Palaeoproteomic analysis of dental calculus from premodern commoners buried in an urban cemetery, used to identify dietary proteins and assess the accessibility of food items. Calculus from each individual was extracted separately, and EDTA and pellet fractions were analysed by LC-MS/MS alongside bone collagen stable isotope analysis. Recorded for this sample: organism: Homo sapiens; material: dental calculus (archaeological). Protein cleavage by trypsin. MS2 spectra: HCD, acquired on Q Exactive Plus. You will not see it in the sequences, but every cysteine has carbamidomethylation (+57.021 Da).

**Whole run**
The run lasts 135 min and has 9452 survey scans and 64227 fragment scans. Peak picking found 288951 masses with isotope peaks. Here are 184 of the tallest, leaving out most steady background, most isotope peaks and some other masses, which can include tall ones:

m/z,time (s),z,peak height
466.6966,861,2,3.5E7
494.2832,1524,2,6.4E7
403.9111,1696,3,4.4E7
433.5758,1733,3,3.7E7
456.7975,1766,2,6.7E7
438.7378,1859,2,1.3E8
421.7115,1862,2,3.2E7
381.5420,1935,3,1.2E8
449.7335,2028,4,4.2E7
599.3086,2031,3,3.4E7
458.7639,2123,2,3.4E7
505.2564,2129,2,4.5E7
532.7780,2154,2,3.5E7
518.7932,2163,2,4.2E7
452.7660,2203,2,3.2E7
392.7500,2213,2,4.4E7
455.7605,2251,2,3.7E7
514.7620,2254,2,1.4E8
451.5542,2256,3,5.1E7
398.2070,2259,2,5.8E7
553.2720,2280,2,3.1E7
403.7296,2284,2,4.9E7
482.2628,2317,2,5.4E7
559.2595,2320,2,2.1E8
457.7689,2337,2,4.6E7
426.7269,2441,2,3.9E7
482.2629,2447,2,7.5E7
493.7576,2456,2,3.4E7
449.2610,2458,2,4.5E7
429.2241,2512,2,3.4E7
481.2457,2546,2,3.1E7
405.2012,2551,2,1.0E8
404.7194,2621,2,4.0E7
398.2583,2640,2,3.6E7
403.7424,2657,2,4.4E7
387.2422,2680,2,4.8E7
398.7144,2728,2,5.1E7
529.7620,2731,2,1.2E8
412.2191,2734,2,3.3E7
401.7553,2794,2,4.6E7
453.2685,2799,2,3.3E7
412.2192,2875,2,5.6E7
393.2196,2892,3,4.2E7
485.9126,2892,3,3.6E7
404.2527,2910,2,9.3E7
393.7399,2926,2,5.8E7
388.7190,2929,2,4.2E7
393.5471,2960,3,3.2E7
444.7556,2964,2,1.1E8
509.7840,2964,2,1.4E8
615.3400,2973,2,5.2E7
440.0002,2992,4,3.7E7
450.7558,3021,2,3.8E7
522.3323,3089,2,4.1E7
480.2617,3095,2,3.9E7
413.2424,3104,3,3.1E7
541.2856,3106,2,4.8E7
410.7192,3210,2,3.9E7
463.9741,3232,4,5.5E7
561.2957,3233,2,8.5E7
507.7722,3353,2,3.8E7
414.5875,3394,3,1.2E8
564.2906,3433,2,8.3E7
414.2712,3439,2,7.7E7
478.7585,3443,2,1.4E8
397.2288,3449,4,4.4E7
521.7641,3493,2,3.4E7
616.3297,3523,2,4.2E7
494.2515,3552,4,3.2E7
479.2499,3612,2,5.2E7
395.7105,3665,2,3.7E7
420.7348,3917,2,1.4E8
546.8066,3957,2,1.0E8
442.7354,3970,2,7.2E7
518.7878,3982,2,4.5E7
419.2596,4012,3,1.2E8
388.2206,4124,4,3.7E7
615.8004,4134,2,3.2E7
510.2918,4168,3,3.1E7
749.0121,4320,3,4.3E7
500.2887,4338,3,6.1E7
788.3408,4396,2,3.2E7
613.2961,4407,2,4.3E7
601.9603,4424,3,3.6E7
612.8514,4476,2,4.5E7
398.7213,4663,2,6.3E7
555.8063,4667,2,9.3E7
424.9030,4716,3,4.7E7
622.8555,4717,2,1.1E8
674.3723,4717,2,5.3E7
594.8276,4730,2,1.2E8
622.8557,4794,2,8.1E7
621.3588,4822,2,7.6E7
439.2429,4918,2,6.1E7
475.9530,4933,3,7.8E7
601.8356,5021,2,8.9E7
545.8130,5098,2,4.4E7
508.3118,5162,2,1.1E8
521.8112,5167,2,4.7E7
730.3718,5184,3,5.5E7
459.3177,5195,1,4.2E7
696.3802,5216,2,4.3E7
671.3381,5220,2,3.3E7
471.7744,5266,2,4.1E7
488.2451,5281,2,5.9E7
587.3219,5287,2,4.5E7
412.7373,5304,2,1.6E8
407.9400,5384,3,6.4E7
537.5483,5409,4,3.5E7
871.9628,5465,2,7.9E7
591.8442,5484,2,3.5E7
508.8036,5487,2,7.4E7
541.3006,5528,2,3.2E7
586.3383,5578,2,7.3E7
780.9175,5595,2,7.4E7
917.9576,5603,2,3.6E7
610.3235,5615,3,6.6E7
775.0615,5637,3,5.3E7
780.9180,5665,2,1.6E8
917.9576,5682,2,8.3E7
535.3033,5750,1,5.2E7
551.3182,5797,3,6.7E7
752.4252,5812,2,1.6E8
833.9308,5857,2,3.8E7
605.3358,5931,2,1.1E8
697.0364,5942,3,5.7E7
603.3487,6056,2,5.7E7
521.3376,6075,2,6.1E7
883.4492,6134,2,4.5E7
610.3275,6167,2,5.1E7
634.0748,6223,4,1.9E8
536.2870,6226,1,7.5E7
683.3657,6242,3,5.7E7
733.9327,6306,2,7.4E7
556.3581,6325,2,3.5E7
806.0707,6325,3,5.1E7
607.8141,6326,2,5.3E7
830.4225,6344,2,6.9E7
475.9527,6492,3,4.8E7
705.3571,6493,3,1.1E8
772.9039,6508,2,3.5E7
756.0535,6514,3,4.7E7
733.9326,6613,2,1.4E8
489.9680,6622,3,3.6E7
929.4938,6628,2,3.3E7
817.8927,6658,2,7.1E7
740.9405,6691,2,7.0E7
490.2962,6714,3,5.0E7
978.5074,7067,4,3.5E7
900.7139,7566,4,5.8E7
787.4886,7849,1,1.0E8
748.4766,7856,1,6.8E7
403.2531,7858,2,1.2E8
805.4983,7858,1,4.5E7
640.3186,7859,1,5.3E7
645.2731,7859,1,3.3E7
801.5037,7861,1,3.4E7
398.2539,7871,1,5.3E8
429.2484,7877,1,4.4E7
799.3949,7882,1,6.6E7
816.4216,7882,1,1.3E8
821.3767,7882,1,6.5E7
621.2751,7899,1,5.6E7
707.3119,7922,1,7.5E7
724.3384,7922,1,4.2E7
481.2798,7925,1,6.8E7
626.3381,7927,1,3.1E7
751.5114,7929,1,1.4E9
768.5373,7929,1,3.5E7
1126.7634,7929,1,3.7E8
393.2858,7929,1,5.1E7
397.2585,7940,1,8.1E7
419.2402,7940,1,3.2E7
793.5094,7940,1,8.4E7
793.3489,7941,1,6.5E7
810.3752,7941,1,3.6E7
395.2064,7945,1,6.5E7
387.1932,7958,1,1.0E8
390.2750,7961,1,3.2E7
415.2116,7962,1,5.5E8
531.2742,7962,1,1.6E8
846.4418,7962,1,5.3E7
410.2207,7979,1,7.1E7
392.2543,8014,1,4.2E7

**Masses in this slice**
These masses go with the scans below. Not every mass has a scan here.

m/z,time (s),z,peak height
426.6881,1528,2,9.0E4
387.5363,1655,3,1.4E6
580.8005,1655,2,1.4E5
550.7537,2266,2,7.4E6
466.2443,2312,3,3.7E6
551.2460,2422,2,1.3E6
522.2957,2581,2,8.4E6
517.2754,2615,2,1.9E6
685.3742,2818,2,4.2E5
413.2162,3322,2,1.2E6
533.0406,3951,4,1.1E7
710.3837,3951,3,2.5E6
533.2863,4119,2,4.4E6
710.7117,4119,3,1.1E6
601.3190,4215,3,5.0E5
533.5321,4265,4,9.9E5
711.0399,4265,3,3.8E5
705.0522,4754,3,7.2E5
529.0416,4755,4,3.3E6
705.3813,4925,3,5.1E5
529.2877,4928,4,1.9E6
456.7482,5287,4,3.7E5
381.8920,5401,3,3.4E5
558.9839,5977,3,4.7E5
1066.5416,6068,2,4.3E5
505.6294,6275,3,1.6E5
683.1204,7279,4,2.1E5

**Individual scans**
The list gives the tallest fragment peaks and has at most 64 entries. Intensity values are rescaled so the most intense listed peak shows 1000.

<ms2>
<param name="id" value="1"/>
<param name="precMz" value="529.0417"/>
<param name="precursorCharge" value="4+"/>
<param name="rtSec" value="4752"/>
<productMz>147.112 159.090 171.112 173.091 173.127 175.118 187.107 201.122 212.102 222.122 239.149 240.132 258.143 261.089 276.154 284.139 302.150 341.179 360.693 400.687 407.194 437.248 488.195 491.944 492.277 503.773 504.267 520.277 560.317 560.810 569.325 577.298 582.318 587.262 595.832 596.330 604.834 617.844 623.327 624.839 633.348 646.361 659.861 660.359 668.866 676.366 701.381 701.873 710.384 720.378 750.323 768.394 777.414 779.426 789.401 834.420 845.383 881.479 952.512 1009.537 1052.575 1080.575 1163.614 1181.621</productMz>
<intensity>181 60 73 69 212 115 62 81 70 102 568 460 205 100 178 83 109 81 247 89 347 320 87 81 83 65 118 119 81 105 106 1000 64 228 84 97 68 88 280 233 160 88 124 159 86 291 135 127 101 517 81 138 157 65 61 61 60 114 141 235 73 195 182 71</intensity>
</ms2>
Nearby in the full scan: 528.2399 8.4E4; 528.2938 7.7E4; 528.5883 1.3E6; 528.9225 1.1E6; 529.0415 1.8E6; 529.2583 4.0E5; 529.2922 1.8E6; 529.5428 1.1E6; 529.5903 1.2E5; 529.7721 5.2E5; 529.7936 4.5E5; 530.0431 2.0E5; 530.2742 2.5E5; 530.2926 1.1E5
Identified fragments: y1 147.112, internal GI 171.112, internal AT 173.091, internal TV-CO 173.127, internal TV 201.122, b2-H2O 239.149, b2-NH3 240.132, y2-H2O 258.143, internal ME 261.089, y2 276.154, internal GIM 302.150, y3 407.194, b9-H2O^2 503.773, b9-NH3^2 504.267, y4 520.277, b10-H2O^2 560.317, b10-NH3^2 560.810, b10^2 569.325, y5 577.298, b11-H2O^2 595.832, b11-NH3^2 596.330, b11^2 604.834, b12-NH3^2 624.839, b12^2 633.348, b13-H2O^2 659.861, b13-NH3^2 660.359, b13^2 668.866, y6 676.366, b14-H2O^2 710.384, y7 777.414
Call: QKPGQSRLELAGATVGIMEK 0.99

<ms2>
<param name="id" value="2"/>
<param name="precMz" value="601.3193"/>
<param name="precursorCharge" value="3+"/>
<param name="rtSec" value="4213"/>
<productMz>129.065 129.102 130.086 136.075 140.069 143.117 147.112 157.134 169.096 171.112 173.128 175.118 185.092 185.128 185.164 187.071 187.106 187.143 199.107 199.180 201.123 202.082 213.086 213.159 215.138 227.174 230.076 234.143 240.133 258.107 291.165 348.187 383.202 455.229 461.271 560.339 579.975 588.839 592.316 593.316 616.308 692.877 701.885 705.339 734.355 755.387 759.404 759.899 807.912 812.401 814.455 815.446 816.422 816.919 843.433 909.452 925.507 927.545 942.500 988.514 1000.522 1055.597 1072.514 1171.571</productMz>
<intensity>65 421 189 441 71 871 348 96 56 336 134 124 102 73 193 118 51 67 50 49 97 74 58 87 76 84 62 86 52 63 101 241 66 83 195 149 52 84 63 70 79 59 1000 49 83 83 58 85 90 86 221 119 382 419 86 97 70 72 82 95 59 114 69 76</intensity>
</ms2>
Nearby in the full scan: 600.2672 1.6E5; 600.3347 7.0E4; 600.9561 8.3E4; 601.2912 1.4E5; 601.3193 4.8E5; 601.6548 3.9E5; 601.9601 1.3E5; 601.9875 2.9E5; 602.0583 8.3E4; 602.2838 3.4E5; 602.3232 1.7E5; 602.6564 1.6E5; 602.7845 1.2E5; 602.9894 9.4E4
Identified fragments: y1-H2O 129.102, y1-NH3 130.086, immonium Y 136.075, a2 143.117, y1 147.112, b2 171.112, internal TV-CO 173.128, internal DP-CO 185.092, internal VL-CO 185.164, internal TV 201.123, internal GGS 202.082, internal DP 213.086, internal VL 213.159, internal ND 230.076, y2 234.143, y3 291.165, y4 348.187, internal PER 383.202, y5 461.271, y6 560.339, y11^2 588.839, y13-H2O^2 692.877, y13^2 701.885, y14^2 759.404, y14^2 iso1 759.899, y15-NH3^2 807.912, y15^2 816.422, y15^2 iso1 816.919
Call: AVNDPERPYTVVLGGSK 0.99

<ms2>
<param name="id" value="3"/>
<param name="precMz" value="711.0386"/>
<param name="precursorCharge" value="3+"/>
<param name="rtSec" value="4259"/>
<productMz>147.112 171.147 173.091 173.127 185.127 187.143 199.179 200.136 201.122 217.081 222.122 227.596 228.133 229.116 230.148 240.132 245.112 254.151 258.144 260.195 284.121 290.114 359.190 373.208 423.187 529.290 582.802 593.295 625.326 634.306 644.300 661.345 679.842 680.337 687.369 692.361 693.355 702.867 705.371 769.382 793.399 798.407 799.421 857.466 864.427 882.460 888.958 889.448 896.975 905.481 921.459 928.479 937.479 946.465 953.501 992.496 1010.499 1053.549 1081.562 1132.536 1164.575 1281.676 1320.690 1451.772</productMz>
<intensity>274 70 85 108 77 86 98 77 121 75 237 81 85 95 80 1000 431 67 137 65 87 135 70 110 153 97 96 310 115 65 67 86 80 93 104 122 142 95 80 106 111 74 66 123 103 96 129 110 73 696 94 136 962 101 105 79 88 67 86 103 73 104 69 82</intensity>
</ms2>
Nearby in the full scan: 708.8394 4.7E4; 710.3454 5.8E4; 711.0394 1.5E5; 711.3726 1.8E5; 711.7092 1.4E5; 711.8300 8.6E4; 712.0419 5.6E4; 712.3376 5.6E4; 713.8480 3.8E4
Identified fragments: y1 147.112, internal AT 173.091, internal TV-CO 173.127, internal LA 185.127, internal TV 201.122, internal Q[Deamidated]S 217.081, a2 230.148, b2-H2O 240.132, b2 258.144, internal PGQ[Deamidated] 284.121, y3-CH4SO 359.190, y3 423.187, y5 593.295, b12-H2O^2 625.326, b13-NH3^2 661.345, y6 692.361, p-NH3^3 705.371, y7 793.399, b16^2 798.407, y9-CH4SO 857.466, y17^2 888.958, y18-CH4SO^2 905.481, y9 921.459, b18^2 928.479, y18^2 937.479, y10 992.496, b13-H2O 1320.690
Call: Q[Deamidated]KPGQ[Deamidated]SRLELAGATVGIM[Oxidation]EK 0.98

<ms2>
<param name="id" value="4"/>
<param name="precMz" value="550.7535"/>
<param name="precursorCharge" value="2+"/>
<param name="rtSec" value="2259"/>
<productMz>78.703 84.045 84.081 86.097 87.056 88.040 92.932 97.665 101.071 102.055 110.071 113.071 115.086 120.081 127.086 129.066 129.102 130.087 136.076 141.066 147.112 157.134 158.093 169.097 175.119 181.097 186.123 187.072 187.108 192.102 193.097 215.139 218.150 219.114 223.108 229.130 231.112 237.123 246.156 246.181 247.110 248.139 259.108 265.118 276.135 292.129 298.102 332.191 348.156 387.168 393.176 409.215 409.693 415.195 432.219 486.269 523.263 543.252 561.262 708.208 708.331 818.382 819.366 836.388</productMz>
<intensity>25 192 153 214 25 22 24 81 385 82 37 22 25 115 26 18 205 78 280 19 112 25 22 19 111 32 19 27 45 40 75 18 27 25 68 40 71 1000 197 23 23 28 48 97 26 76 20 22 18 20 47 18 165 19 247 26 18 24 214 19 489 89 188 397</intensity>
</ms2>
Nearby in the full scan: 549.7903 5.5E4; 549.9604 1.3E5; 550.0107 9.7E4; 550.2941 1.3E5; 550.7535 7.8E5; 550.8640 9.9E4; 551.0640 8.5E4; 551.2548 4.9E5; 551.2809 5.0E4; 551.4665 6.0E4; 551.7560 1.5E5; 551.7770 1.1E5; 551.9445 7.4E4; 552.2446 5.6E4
Identified fragments: immonium E-H2O 84.045, immonium Q 101.071, immonium E 102.055, immonium F 120.081, immonium Y 136.076, y1-NH3 158.093, y1 175.119, internal EG 187.072, y2-NH3 229.130, a2 237.123, y2 246.156, b2-H2O 247.110, internal QF-CO 248.139, b2 265.118, internal QF 276.135, internal YQ 292.129, b3 393.176, y7-H2O^2 409.693, y4-NH3 415.195, y4 432.219, y5-H2O 543.252, y5 561.262, y6 708.331, y7-H2O 818.382, y7-NH3 819.366, y7 836.388
Call: TYQFEGEAR 0.99

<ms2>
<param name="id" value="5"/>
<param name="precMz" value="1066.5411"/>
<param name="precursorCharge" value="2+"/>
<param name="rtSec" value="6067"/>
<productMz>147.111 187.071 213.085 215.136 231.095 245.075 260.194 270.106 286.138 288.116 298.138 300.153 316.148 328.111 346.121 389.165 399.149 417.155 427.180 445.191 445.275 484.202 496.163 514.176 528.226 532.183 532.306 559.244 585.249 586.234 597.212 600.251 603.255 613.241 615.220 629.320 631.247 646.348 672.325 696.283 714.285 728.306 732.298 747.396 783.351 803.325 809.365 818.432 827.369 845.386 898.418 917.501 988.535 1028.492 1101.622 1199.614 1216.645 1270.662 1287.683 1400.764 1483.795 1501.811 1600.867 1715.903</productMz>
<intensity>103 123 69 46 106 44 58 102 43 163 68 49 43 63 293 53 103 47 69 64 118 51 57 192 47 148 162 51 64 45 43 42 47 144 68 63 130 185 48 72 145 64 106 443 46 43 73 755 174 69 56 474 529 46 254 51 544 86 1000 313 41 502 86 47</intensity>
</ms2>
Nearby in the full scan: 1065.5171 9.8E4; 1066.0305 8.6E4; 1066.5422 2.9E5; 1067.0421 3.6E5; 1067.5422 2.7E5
Identified fragments: y1 147.111, b2 187.071, internal ET-H2O 213.085, internal TI 215.136, internal ET 231.095, internal ED 245.075, y2 260.194, b3-H2O 270.106, b3 288.116, internal DVT-H2O 298.138, internal IAD 300.153, internal DVT 316.148, internal TED-H2O 328.111, internal TED 346.121, a4 389.165, b4-H2O 399.149, b4 417.155, internal TEDV 445.191, y4 445.275, b5-H2O 514.176, b5 532.183, y5 532.306, a6 603.255, b6-H2O 613.241, y6-NH3 629.320, b6 631.247, y6 646.348, b7-H2O 714.285, b7 732.298, y7 747.396, y8 818.432, b8-H2O 827.369, b8 845.386, b9-H2O 898.418, y9 917.501, y10 988.535, y11 1101.622, y12-NH3 1199.614, y12 1216.645, y13-NH3 1270.662, y13 1287.683, y14 1400.764, y15-H2O 1483.795, y15 1501.811, y16 1600.867, y17 1715.903
Call: GETEDVTIADLAVATNSGQIK 0.99

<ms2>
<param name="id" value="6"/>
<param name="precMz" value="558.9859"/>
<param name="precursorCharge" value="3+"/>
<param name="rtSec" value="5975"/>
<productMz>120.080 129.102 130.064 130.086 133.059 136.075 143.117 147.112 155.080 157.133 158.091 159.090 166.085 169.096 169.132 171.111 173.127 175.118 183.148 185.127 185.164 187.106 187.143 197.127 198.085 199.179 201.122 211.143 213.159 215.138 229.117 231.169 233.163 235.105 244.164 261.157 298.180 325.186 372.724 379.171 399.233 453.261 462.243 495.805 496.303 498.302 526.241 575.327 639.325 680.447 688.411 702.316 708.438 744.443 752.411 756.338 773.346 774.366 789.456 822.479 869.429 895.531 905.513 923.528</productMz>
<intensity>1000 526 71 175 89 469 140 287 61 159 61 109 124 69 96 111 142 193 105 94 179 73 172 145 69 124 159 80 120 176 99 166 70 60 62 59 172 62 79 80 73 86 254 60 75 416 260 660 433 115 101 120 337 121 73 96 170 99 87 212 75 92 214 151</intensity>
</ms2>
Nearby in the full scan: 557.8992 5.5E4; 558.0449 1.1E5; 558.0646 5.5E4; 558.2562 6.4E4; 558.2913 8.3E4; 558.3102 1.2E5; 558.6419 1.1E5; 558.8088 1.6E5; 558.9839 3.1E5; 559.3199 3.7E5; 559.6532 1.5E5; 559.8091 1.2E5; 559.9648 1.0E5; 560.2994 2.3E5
Identified fragments: immonium F 120.080, y1-NH3 158.091, y1 175.118, b5^2 298.180, internal PLN 325.186, y3 379.171, b3 399.233, b8-H2O^2 453.261, y4-CH4SO 462.243, b4 498.302, y4 526.241, y5-CH4SO 575.327, y5 639.325, a6 680.447, y6-CH4SO 688.411, b6 708.438, y6 752.411, y7-CH4SO 789.456, b7 822.479, a8 895.531, b8-H2O 905.513, b8 923.528
Call: IREVPLNTIIFM[Oxidation]GR 0.99

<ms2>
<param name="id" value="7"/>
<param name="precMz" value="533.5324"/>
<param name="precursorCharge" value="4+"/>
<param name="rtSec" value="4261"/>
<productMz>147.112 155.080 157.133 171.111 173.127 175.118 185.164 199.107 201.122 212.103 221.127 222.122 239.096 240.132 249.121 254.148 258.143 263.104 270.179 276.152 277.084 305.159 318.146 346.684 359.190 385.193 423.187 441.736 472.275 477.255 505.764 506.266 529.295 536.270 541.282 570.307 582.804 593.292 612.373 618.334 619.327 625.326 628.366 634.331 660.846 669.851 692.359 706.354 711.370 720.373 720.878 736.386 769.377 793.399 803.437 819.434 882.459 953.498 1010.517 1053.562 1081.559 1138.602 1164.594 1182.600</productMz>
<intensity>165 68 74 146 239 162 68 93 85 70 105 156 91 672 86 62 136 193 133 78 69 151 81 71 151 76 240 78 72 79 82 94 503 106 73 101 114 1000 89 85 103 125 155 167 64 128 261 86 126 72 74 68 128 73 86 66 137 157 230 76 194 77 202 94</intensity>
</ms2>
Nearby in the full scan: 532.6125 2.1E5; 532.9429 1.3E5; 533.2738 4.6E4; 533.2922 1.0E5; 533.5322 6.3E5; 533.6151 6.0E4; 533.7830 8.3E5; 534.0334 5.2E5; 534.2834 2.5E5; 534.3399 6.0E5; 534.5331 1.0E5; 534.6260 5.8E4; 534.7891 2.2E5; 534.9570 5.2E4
The same neutral mass as scan 3, in a different charge state and at about the same time. The peaks in common include scan 3's b2, y1, y3, y5, y6 and y7.
Identified fragments: y1 147.112, internal PG 155.080, internal GI 171.111, internal TV-CO 173.127, internal TV 201.122, b2-H2O 240.132, b2 258.143, internal VGI 270.179, y2 276.152, internal M[Oxidation]E 277.084, internal GIM[Oxidation] 318.146, y6^2 346.684, y3-CH4SO 359.190, y3 423.187, y4-CH4SO 472.275, y5-CH4SO 529.295, y4 536.270, b10^2 570.307, y5 593.292, b18^3 619.327, y18^3 625.326, y6-CH4SO 628.366, b12^2 634.331, b13-H2O^2 660.846, b13^2 669.851, y6 692.359, b14-H2O^2 711.370, b14^2 720.373, b14^2 iso1 720.878, y7 793.399
Call: Q[Deamidated]KPGQ[Deamidated]SRLELAGATVGIM[Oxidation]EK 0.95

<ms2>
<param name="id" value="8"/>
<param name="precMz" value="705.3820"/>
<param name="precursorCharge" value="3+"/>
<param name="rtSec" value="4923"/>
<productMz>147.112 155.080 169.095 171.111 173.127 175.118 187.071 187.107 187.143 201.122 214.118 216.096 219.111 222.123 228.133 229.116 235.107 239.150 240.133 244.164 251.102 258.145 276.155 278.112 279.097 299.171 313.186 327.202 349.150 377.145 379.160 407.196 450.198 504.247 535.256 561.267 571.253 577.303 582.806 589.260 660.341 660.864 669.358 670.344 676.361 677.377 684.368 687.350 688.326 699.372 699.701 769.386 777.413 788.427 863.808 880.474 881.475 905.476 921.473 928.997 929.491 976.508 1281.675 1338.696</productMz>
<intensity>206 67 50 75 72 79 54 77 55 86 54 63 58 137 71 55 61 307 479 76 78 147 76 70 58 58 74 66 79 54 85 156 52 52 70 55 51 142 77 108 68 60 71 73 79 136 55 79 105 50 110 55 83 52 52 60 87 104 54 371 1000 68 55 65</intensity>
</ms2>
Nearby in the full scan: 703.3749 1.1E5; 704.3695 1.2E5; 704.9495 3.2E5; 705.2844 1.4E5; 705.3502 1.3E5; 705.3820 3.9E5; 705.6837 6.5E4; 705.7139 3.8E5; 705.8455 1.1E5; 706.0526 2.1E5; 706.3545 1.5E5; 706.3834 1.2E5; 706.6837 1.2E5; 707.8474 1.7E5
Identified fragments: y1 147.112, internal PG 155.080, b3-NH3^2 169.095, internal GI 171.111, internal TV-CO 173.127, internal GQ[Deamidated] 187.071, internal TV 201.122, b2-H2O 239.150, b2-NH3 240.133, y2-H2O 258.145, y2 276.155, internal LAGA 313.186, y3 407.196, y5 577.303, b13^2 669.358, y6 676.361, p-H2O^3 699.372, p-NH3^3 699.701, y7 777.413, y9 905.476, y18^2 929.491, y10 976.508
Call: QKPGQ[Deamidated]SRLELAGATVGIMEK 0.30 or Q[Deamidated]KPGQSRLELAGATVGIMEK 0.20 or QKPGQSRLELAGATVGIMEK as its M+1 isotope 0.20

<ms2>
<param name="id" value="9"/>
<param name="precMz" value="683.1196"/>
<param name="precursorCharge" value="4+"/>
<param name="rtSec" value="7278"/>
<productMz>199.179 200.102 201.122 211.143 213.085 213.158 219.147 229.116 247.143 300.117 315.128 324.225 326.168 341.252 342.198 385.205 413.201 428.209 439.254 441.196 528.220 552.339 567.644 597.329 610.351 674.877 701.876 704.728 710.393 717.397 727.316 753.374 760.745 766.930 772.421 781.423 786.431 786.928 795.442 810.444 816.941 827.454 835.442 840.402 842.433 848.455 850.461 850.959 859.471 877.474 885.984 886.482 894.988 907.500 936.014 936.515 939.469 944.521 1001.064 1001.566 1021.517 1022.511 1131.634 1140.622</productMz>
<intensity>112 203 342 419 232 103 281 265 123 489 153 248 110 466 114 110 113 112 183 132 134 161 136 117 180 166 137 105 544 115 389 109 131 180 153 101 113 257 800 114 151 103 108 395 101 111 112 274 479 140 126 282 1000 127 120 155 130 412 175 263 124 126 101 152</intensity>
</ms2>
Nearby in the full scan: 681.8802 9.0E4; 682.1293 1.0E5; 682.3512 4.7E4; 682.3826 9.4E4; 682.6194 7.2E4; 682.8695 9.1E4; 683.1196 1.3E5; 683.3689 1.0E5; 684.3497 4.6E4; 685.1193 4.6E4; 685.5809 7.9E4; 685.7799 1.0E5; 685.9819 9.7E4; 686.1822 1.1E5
Identified fragments: internal AQ 200.102, internal DL-CO 201.122, internal PD 213.085, internal LV 213.158, internal DL 229.116, b3 300.117, internal DAQ 315.128, internal PDL 326.168, a4 385.205, b4 413.201, internal LDAQ 428.209, internal PDLD 441.196, b5 528.220, y10^2 610.351, y11^2 674.877, y12-NH3^2 701.876, y12^2 710.393, b7 727.316, y13^2 766.930, y21^3 772.421, y14-H2O^2 786.431, y14-NH3^2 786.928, y14^2 795.442, b8 840.402, y23^3 848.455, y15-H2O^2 850.461, y15-NH3^2 850.959, y15^2 859.471, y16-H2O^2 885.984, y16-NH3^2 886.482, y16^2 894.988, y17-NH3^2 936.014, y17-NH3^2 iso1 936.515, b9 939.469, y17^2 944.521, y18^2 1001.064, y18^2 iso1 1001.566
Call: SPDLDAQLVAQGIAEQLASRVSFRR as its M+2 isotope 0.99

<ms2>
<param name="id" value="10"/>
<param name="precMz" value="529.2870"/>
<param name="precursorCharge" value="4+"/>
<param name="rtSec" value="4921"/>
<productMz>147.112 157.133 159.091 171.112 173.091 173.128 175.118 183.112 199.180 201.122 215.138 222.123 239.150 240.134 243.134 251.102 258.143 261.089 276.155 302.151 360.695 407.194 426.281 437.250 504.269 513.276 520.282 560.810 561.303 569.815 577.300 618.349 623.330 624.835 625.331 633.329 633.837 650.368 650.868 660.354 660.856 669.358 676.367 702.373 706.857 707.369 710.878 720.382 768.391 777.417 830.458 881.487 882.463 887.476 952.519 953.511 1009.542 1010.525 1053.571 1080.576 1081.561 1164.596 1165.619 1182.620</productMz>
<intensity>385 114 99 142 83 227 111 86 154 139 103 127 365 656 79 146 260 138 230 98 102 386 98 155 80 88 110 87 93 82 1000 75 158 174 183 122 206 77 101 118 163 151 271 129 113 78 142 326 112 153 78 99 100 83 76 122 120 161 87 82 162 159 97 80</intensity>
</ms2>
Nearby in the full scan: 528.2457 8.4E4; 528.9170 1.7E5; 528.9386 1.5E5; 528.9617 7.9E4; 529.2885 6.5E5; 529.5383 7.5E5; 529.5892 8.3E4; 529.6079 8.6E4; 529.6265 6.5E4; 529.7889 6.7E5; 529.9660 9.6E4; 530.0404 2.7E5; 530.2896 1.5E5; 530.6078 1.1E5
Relative to scan 1, the neutral mass is about 0.98 Da heavier. Recurring here: scan 1's y1, y2, y3, y4, y5, y6 and y7. Shifted by that mass, divided by the ion's charge: scan 1's b10^2 to 569.815, b12^2 to 633.837, b13^2 to 669.358.
Identified fragments: y1 147.112, internal GI 171.112, internal AT 173.091, internal TV-CO 173.128, internal TV-H2O 183.112, internal TV 201.122, internal LE-CO 215.138, b2-H2O 239.150, b2-NH3 240.134, internal LE 243.134, y2-H2O 258.143, internal ME 261.089, y2 276.155, internal GIM 302.151, y3 407.194, b9-H2O^2 504.269, b9^2 513.276, y4 520.282, b10-H2O^2 560.810, b10-NH3^2 561.303, b10^2 569.815, y5 577.300, b12-H2O^2 624.835, b12-NH3^2 625.331, b12^2 633.837, b13-H2O^2 660.354, b13-NH3^2 660.856, b13^2 669.358, y6 676.367, b14-H2O^2 710.878, y7 777.417, y8-H2O 830.458, y9-H2O 887.476
Call: QKPGQ[Deamidated]SRLELAGATVGIMEK 0.70 or Q[Deamidated]KPGQSRLELAGATVGIMEK 0.20
These differ only in where the modification sits.

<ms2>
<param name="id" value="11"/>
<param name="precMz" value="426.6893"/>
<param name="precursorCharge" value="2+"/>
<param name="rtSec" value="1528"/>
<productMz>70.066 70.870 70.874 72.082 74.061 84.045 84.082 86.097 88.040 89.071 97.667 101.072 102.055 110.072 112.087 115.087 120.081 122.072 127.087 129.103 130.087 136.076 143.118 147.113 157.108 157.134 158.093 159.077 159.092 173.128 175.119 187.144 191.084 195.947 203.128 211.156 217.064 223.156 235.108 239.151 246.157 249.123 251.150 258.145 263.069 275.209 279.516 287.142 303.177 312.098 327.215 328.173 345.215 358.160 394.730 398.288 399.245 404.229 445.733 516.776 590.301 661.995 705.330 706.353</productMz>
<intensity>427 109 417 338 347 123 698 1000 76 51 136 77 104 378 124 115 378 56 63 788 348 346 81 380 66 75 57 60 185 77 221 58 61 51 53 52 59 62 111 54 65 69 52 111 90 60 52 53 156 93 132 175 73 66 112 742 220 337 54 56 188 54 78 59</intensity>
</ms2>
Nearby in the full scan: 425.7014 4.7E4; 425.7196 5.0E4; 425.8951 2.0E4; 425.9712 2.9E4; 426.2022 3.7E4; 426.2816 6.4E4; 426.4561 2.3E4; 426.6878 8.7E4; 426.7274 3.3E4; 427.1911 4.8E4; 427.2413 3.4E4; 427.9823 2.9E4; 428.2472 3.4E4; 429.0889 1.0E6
Identified fragments: immonium T 74.061, immonium D 88.040, immonium R-NH3 112.087, y1-H2O 157.108, y1-NH3 158.093, immonium W 159.092, y1 175.119, y2 246.157, b2 263.069, y5-NH3^2 287.142, y3 303.177, y4 404.229, y5 590.301, y6 705.330
Call: M[Oxidation]DWTGAR 0.90

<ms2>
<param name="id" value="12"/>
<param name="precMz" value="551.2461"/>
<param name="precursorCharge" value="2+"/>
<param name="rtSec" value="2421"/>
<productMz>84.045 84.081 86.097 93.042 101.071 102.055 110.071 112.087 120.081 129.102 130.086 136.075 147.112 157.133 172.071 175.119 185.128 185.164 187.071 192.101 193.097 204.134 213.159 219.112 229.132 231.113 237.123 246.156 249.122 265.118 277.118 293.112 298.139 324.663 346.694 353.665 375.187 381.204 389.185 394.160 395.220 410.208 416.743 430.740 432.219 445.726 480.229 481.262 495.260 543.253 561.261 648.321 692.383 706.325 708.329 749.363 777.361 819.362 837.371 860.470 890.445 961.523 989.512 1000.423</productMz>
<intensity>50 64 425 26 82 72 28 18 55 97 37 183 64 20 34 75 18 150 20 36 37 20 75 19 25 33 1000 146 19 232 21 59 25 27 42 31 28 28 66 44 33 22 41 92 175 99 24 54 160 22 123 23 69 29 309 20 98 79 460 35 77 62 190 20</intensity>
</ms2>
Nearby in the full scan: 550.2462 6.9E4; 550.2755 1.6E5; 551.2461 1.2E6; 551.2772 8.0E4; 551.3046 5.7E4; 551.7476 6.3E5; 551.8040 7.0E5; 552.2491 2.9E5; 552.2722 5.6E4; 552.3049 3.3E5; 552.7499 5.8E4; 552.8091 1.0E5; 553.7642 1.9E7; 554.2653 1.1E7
Compared with scan 4, the neutral mass is about 0.99 Da heavier. The peaks in common include scan 4's b2, y1, y2, y4, y5 and y6. Shifted by that mass: scan 4's b3 to 394.160, y7 to 837.371.
Identified fragments: immonium E-H2O 84.045, immonium E 102.055, immonium R-NH3 112.087, immonium F 120.081, immonium Y 136.075, y1 175.119, internal EG 187.071, y2-NH3 229.132, a2 237.123, y2 246.156, internal Q[Deamidated]F-CO 249.122, b2 265.118, internal Q[Deamidated]F 277.118, internal YQ[Deamidated] 293.112, b3 394.160, y4 432.219, y5-H2O 543.253, y5 561.261, y6 708.329, y7-H2O 819.362, y7 837.371
Call: TYQ[Deamidated]FEGEAR 0.99

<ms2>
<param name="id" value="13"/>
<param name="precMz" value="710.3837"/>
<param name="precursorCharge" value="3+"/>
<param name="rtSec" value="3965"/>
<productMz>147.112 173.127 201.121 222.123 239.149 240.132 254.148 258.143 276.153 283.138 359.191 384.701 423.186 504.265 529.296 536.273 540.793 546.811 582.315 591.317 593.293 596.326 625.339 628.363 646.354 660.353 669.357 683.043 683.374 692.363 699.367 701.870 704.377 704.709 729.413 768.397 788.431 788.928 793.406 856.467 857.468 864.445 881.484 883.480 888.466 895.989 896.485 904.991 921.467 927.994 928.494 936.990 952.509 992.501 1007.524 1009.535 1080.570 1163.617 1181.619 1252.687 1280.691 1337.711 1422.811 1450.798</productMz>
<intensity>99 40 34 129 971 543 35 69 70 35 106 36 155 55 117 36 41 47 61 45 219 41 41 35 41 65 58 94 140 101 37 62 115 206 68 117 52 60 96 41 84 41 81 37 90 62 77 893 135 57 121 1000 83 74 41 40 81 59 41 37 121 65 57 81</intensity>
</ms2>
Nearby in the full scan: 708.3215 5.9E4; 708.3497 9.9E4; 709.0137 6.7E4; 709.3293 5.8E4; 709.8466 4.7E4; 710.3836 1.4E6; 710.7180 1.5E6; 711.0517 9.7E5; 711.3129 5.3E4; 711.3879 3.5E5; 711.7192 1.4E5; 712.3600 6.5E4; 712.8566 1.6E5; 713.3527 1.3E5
Relative to scan 3, this peptide measures about 1.96 Da lighter. Recurring here: scan 3's y1, y3, y5, y6, y7, y9 and y10.
Identified fragments: y1 147.112, internal TV-CO 173.127, internal TV 201.121, b2-H2O 239.149, b2-NH3 240.132, y2-H2O 258.143, y2 276.153, internal PGQ 283.138, y3-CH4SO 359.191, y3 423.186, b9-NH3^2 504.265, y5-CH4SO 529.296, y4 536.273, y5 593.293, b11-NH3^2 596.326, y6-CH4SO 628.363, b13-NH3^2 660.353, y6 692.363, p-H2O^3 704.377, p-NH3^3 704.709, y7-CH4SO 729.413, b16-H2O^2 788.431, b16-NH3^2 788.928, y7 793.406, y17-CH4SO^2 856.467, y9-CH4SO 857.468, y8 864.445, y17^2 888.466, y18-CH4SO^2 904.991, y9 921.467, y18-H2O^2 927.994, y18-H2O^2 iso1 928.494, y18^2 936.990, y10 992.501, b9-NH3 1007.524
Call: QKPGQSRLELAGATVGIM[Oxidation]EK 0.99

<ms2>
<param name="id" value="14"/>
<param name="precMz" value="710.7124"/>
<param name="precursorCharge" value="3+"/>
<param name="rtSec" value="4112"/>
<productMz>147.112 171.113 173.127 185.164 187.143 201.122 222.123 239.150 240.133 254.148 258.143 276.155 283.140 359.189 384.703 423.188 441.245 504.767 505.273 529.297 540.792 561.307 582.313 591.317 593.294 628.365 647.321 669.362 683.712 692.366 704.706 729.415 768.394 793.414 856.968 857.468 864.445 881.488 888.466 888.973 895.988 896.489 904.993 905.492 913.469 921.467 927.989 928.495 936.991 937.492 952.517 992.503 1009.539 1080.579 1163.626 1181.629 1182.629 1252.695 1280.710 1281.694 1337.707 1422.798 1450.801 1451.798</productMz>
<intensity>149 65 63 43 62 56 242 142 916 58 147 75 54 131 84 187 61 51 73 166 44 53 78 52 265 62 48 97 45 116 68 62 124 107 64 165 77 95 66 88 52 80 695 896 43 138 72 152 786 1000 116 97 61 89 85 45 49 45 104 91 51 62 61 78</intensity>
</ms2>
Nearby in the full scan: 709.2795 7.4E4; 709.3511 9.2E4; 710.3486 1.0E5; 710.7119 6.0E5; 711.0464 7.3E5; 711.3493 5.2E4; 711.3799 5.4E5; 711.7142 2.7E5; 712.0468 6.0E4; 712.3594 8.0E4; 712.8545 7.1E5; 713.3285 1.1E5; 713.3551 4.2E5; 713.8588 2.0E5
Compared with scan 3, the neutral mass is about 0.98 Da lighter. Shared peaks include that scan's b2, y1, y3, y5, y6, y7, y9 and y10. Shifted by that mass, divided by the ion's charge: scan 3's b18^2 to 927.989, y17^2 to 888.466, y18^2 to 936.991.
Identified fragments: y1 147.112, b2-H2O 240.133, b2 258.143, y2 276.155, internal PGQ 283.140, y3-CH4SO 359.189, y3 423.188, y5-CH4SO 529.297, y5 593.294, y6-CH4SO 628.365, b13^2 669.362, y6 692.366, p-H2O^3 704.706, y7-CH4SO 729.415, y7 793.414, y9-CH4SO 857.468, y8 864.445, y17^2 888.466, y17^2 iso1 888.973, b8 896.489, y18-CH4SO^2 904.993, y18-CH4SO^2 iso1 905.492, y9 921.467, b18^2 927.989, b18^2 iso1 928.495, y18^2 936.991, y18^2 iso1 937.492, y10 992.503, b13 1337.707
Call: Q[Deamidated]KPGQSRLELAGATVGIM[Oxidation]EK 0.75 or QKPGQ[Deamidated]SRLELAGATVGIM[Oxidation]EK 0.20
These differ only in where the modification sits.

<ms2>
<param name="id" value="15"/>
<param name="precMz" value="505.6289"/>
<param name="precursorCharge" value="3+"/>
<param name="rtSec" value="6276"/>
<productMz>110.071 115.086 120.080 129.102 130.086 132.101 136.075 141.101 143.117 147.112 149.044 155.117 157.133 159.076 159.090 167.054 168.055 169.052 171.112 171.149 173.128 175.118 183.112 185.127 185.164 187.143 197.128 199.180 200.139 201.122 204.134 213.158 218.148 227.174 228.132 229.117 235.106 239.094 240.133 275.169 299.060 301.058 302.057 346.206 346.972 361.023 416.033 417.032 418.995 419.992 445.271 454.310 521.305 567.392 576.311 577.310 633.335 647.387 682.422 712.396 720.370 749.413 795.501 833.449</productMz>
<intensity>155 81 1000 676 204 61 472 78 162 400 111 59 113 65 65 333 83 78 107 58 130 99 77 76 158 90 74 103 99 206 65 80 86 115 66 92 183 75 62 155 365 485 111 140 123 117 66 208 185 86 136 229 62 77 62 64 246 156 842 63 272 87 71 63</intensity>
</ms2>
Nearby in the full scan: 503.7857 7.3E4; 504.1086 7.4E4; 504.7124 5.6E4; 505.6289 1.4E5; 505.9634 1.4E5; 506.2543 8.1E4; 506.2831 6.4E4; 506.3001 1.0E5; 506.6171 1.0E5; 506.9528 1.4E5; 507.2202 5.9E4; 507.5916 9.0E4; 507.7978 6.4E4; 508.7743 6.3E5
Identified fragments: y1-H2O 129.102, y1-NH3 130.086, y1 147.112, y2-H2O 200.139, y2-NH3 201.122, y2 218.148, internal VAG 228.132, y3 275.169, y4 346.206, y5 445.271, b4 454.310, b5 567.392, y6 576.311, y7 633.335, b6 682.422, y8 720.370, b7 795.501, y9 833.449
Call: RLIALDLSGMVAGAK 0.99

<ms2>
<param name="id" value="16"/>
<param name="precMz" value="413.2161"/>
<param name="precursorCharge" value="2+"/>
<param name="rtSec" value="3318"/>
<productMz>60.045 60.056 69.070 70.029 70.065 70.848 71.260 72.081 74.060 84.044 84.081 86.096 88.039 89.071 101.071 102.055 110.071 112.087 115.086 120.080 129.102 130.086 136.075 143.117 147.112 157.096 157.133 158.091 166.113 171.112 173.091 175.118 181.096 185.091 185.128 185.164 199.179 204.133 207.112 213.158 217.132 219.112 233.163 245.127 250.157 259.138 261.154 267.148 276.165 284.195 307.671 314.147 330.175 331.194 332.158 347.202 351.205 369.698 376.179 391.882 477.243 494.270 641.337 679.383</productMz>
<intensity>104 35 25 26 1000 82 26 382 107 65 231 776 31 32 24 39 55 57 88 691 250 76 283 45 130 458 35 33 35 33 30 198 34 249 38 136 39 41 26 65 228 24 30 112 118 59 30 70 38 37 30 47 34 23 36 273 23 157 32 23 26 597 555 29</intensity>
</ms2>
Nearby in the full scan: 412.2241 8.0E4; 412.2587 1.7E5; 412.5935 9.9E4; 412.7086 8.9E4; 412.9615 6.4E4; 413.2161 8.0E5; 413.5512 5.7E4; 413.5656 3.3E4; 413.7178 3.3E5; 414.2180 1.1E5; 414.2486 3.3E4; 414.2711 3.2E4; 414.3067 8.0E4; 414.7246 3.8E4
Identified fragments: a1 60.045, immonium P 70.065, immonium T 74.060, immonium R-NH3 112.087, immonium F 120.080, a2 157.096, y1-NH3 158.091, internal AT 173.091, y1 175.118, b2 185.091, internal PF-CO 217.132, internal FA 219.112, internal PF 245.127, y2-NH3 259.138, y2 276.165, b3-H2O 314.147, y3-NH3 330.175, b3 332.158, y3 347.202, y6^2 369.698, y4-NH3 477.243, y4 494.270, y5 641.337
Call: SPFFATR 0.99

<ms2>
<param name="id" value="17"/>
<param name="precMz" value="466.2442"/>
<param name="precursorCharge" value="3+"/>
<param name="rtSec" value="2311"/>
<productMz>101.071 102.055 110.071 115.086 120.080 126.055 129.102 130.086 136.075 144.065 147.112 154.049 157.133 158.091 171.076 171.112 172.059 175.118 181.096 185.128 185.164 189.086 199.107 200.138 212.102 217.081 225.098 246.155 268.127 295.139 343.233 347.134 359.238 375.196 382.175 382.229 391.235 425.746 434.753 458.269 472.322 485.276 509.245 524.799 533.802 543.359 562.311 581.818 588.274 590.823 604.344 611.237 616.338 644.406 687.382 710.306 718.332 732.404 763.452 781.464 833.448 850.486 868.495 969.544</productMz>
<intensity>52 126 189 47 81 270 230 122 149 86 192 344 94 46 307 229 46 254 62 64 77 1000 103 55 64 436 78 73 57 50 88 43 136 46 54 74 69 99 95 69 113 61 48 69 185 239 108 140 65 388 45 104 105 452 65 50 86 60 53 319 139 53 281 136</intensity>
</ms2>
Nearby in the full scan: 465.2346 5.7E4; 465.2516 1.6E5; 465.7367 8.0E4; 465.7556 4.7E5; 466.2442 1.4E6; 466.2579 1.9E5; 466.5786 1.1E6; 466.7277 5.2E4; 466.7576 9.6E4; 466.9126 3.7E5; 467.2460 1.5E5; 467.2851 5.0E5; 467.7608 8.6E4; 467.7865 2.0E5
Identified fragments: immonium E 102.055, immonium H 110.071, internal AI-CO 157.133, y1-NH3 158.091, internal PT-CO 171.112, y1 175.118, internal PT-H2O 181.096, internal AI 185.128, a2 189.086, internal PT 199.107, internal GGP 212.102, b2 217.081, internal SH 225.098, y2 246.155, y3 359.238, y7-H2O^2 382.229, y7^2 391.235, y8-H2O^2 425.746, y8^2 434.753, y4 472.322, y9^2 485.276, y10-H2O^2 524.799, y10^2 533.802, y5 543.359, y11^2 562.311, y12-H2O^2 581.818, y12^2 590.823, y6 644.406, y7-H2O 763.452, y7 781.464, y8-H2O 850.486, y8 868.495, y9 969.544
Call: SEGGPTSHTAILAR 0.99

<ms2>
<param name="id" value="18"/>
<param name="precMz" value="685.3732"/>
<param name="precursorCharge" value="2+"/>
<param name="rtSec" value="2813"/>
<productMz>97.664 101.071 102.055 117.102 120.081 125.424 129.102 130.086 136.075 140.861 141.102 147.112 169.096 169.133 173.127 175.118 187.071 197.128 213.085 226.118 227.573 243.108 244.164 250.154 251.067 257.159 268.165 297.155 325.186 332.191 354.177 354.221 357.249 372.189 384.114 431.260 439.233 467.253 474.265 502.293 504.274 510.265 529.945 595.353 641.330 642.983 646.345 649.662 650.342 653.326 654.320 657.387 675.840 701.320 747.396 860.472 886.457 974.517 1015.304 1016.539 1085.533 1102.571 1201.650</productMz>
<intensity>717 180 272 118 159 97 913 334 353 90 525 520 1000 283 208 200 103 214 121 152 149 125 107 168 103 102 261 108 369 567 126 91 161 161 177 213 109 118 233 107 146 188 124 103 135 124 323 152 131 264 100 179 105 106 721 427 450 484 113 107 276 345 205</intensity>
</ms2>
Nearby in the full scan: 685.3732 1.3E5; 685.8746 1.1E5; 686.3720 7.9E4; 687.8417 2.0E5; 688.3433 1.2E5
Identified fragments: immonium Q 101.071, y1-H2O 129.102, y1-NH3 130.086, a2 141.102, y1 147.112, b2 169.096, internal PV-CO 169.133, internal PV 197.128, internal QN 243.108, b3-H2O 250.154, y2-H2O 257.159, b3 268.165, internal PVQ 325.186, y3 332.191, y4 431.260, y5 502.293, b5 510.265, y7 646.345, y8 747.396, y9 860.472, y10 974.517, y11 1102.571, y12 1201.650
Call: APVQNLTGSAVGQK 0.99

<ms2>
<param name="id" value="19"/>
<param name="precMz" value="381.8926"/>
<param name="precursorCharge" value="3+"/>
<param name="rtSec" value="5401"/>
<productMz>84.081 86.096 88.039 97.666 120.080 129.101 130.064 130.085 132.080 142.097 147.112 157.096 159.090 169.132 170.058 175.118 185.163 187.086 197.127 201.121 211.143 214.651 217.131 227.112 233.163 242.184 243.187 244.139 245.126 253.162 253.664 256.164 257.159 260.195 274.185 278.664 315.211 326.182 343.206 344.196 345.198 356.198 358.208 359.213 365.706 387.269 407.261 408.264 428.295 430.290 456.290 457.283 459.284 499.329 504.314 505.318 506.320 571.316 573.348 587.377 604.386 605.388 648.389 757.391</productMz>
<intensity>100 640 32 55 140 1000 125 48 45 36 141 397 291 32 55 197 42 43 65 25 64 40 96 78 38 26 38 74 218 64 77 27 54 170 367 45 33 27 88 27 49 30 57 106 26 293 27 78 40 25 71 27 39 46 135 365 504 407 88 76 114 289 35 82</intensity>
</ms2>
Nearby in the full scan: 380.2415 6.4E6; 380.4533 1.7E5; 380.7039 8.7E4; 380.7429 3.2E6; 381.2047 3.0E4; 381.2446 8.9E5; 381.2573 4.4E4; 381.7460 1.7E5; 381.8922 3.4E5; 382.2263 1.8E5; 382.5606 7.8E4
Identified fragments: immonium L/I 86.096, immonium D 88.039, immonium W 159.090, y1 175.118, b2-NH3 227.112, b2 244.139, y2-NH3 257.159, y2 274.185, y4-NH3^2 278.664, a3 315.211, b3-NH3 326.182, b3 343.206, y3 387.269, a4 428.295, b4 456.290, b5 571.316, y4 573.348, b6 757.391
Call: SRVLDWIVR 0.99

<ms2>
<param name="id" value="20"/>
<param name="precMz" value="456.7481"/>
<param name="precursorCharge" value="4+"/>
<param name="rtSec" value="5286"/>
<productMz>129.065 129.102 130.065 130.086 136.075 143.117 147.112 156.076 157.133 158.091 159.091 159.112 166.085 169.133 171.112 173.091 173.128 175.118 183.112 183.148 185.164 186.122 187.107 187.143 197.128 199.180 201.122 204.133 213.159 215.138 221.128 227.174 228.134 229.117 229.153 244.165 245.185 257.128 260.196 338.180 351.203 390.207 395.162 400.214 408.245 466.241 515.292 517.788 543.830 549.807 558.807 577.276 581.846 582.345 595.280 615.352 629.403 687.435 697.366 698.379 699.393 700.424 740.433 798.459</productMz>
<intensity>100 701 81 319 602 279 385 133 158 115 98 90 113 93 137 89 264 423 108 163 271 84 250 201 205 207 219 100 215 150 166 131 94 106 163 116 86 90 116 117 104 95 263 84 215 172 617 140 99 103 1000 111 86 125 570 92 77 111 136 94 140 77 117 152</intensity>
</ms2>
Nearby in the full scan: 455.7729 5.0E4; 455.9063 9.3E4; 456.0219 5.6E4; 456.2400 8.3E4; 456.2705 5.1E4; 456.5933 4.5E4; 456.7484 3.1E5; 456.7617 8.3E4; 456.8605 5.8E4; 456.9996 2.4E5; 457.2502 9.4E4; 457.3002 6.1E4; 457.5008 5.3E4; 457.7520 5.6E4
Identified fragments: y1-NH3 158.091, a2 173.128, y1 175.118, b2-H2O 183.112, b2 201.122, b3 338.180, y4 390.207, y8^2 408.245, b5 466.241, y10^2 515.292, y11-H2O^2 549.807, y11^2 558.807, b6-H2O 577.276, b6 595.280, y12^2 615.352, y7-NH3 699.393, y8-NH3 798.459
Call: TVHGAEISDVVRAVASGR 0.99

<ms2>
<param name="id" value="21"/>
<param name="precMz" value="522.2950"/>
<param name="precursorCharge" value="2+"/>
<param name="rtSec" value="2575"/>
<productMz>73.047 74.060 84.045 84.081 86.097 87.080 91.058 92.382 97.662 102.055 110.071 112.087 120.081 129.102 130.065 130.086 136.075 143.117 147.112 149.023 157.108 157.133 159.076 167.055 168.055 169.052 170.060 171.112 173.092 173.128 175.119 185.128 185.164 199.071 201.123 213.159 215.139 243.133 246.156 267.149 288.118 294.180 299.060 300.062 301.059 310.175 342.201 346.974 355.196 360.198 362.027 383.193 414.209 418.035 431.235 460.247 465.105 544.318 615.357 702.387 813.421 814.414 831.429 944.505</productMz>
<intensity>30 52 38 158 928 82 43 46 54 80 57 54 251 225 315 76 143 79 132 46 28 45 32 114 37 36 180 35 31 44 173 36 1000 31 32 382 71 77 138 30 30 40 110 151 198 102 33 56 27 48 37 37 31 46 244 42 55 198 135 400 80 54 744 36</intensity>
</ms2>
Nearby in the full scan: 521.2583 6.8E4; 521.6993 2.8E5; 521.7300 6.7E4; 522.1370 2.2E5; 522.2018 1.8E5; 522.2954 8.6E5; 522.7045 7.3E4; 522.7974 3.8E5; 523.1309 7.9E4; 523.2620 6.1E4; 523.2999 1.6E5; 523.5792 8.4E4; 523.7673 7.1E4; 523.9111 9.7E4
Identified fragments: immonium E-H2O 84.045, immonium L/I 86.097, immonium E 102.055, immonium R-NH3 112.087, y1-H2O 157.108, internal AI-CO 157.133, internal SA 159.076, y1 175.119, internal AI 185.128, a2 185.164, b2 213.159, internal LE-CO 215.139, internal LE 243.133, y2 246.156, internal ESA 288.118, b3 342.201, y3 360.198, y4-NH3 414.209, y4 431.235, y5 544.318, y6 615.357, y7 702.387, y8-H2O 813.421, y8 831.429, y9 944.505
Call: VLESAIANAR 0.99

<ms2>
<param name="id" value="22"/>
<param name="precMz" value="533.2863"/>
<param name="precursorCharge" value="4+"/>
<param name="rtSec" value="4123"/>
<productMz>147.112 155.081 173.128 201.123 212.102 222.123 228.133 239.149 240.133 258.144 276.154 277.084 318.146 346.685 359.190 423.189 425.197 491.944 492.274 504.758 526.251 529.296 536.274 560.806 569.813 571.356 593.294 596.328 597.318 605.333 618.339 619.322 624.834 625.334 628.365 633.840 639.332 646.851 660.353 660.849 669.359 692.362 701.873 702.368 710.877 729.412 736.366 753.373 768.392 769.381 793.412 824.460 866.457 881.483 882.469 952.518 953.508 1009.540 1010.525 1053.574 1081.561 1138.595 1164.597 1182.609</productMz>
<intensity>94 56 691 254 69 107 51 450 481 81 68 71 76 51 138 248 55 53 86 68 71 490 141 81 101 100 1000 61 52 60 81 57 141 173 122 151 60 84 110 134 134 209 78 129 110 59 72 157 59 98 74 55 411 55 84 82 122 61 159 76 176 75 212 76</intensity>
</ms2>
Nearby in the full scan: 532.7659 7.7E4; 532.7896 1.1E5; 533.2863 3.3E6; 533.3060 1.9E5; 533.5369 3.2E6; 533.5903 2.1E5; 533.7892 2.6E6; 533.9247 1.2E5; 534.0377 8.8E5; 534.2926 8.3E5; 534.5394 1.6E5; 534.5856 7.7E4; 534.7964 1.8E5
Compared with scan 3, this peptide measures about 0.98 Da lighter. Recurring here: that scan's y1, y3, y5, y6 and y7.
Identified fragments: y1 147.112, internal PG 155.081, internal TV-CO 173.128, internal TV 201.123, y3^2 212.102, b2-H2O 239.149, b2-NH3 240.133, y2-H2O 258.144, y2 276.154, internal M[Oxidation]E 277.084, internal GIM[Oxidation] 318.146, y6^2 346.685, y3-CH4SO 359.190, y3 423.189, b9-NH3^2 504.758, y5-CH4SO 529.296, y4 536.274, b10-H2O^2 560.806, b10^2 569.813, y5 593.294, b11-H2O^2 596.328, b11^2 605.333, b12-H2O^2 624.834, b12-H2O^2 iso1 625.334, y6-CH4SO 628.365, b12^2 633.840, b13-H2O^2 660.353, b13-NH3^2 660.849, b13^2 669.359, y6 692.362, b14-H2O^2 710.877, y7-CH4SO 729.412, y7 793.412
Call: QKPGQ[Deamidated]SRLELAGATVGIM[Oxidation]EK 0.55 or Q[Deamidated]KPGQSRLELAGATVGIM[Oxidation]EK 0.40
These differ only in where the modification sits.

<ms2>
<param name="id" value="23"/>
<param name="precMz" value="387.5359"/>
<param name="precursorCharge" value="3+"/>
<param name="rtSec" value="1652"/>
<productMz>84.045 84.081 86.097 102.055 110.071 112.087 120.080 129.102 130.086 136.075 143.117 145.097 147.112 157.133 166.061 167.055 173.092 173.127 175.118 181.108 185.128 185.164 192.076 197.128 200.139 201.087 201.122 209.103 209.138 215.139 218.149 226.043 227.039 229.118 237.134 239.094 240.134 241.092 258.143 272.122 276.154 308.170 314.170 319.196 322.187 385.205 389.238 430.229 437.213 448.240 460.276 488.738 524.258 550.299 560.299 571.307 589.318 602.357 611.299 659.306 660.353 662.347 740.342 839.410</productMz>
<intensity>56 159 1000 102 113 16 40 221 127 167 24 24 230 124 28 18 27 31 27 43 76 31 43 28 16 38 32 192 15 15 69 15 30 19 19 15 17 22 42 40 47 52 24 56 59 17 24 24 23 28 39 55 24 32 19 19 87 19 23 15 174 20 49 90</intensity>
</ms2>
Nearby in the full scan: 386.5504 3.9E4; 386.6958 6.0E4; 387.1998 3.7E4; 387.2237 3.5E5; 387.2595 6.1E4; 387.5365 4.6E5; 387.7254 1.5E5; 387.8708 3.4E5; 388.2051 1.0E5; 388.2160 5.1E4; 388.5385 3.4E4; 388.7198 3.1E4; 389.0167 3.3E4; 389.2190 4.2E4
Identified fragments: immonium E-H2O 84.045, immonium K-NH3 84.081, immonium L/I 86.097, immonium E 102.055, immonium H 110.071, y1-H2O 129.102, y1-NH3 130.086, immonium Y 136.075, internal TA-CO 145.097, y1 147.112, a2 157.133, internal TA 173.092, internal AH-CO 181.108, b2 185.128, y2-H2O 200.139, y2-NH3 201.122, internal AH 209.103, internal HV-CO 209.138, y2 218.149, internal VE 229.118, internal HV 237.134, internal AHV 308.170, y3 319.196, b3 322.187, y4-H2O 430.229, internal AHVE 437.213, y4 448.240, y8^2 488.738, y9^2 524.258, b5 550.299, y5 611.299, y6 740.342, y7 839.410
Call: IAHVEYETAK 0.99

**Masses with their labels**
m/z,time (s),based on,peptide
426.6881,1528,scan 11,M[Oxidation]DWTGAR
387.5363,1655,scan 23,IAHVEYETAK
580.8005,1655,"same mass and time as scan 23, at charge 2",IAHVEYETAK
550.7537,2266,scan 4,TYQFEGEAR
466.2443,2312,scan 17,SEGGPTSHTAILAR
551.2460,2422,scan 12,TYQ[Deamidated]FEGEAR
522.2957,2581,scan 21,VLESAIANAR
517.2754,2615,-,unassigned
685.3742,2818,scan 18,APVQNLTGSAVGQK
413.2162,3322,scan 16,SPFFATR
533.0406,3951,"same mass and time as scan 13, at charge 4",QKPGQSRLELAGATVGIM[Oxidation]EK
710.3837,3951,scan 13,QKPGQSRLELAGATVGIM[Oxidation]EK
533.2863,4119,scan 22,QKPGQ[Deamidated]SRLELAGATVGIM[Oxidation]EK (site uncertain)
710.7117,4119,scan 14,Q[Deamidated]KPGQSRLELAGATVGIM[Oxidation]EK (site uncertain)
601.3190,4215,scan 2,AVNDPERPYTVVLGGSK
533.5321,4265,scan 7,Q[Deamidated]KPGQ[Deamidated]SRLELAGATVGIM[Oxidation]EK
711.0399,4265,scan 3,Q[Deamidated]KPGQ[Deamidated]SRLELAGATVGIM[Oxidation]EK
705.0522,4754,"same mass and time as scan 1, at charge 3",QKPGQSRLELAGATVGIMEK
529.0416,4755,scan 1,QKPGQSRLELAGATVGIMEK
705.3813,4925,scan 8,QKPGQ[Deamidated]SRLELAGATVGIMEK (only a guess)
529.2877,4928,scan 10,QKPGQ[Deamidated]SRLELAGATVGIMEK (site uncertain)
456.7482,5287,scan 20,TVHGAEISDVVRAVASGR
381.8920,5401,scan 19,SRVLDWIVR
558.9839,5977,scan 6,IREVPLNTIIFM[Oxidation]GR
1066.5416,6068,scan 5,GETEDVTIADLAVATNSGQIK
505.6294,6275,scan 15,RLIALDLSGMVAGAK
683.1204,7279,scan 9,SPDLDAQLVAQGIAEQLASRVSFRR as its M+2 isotope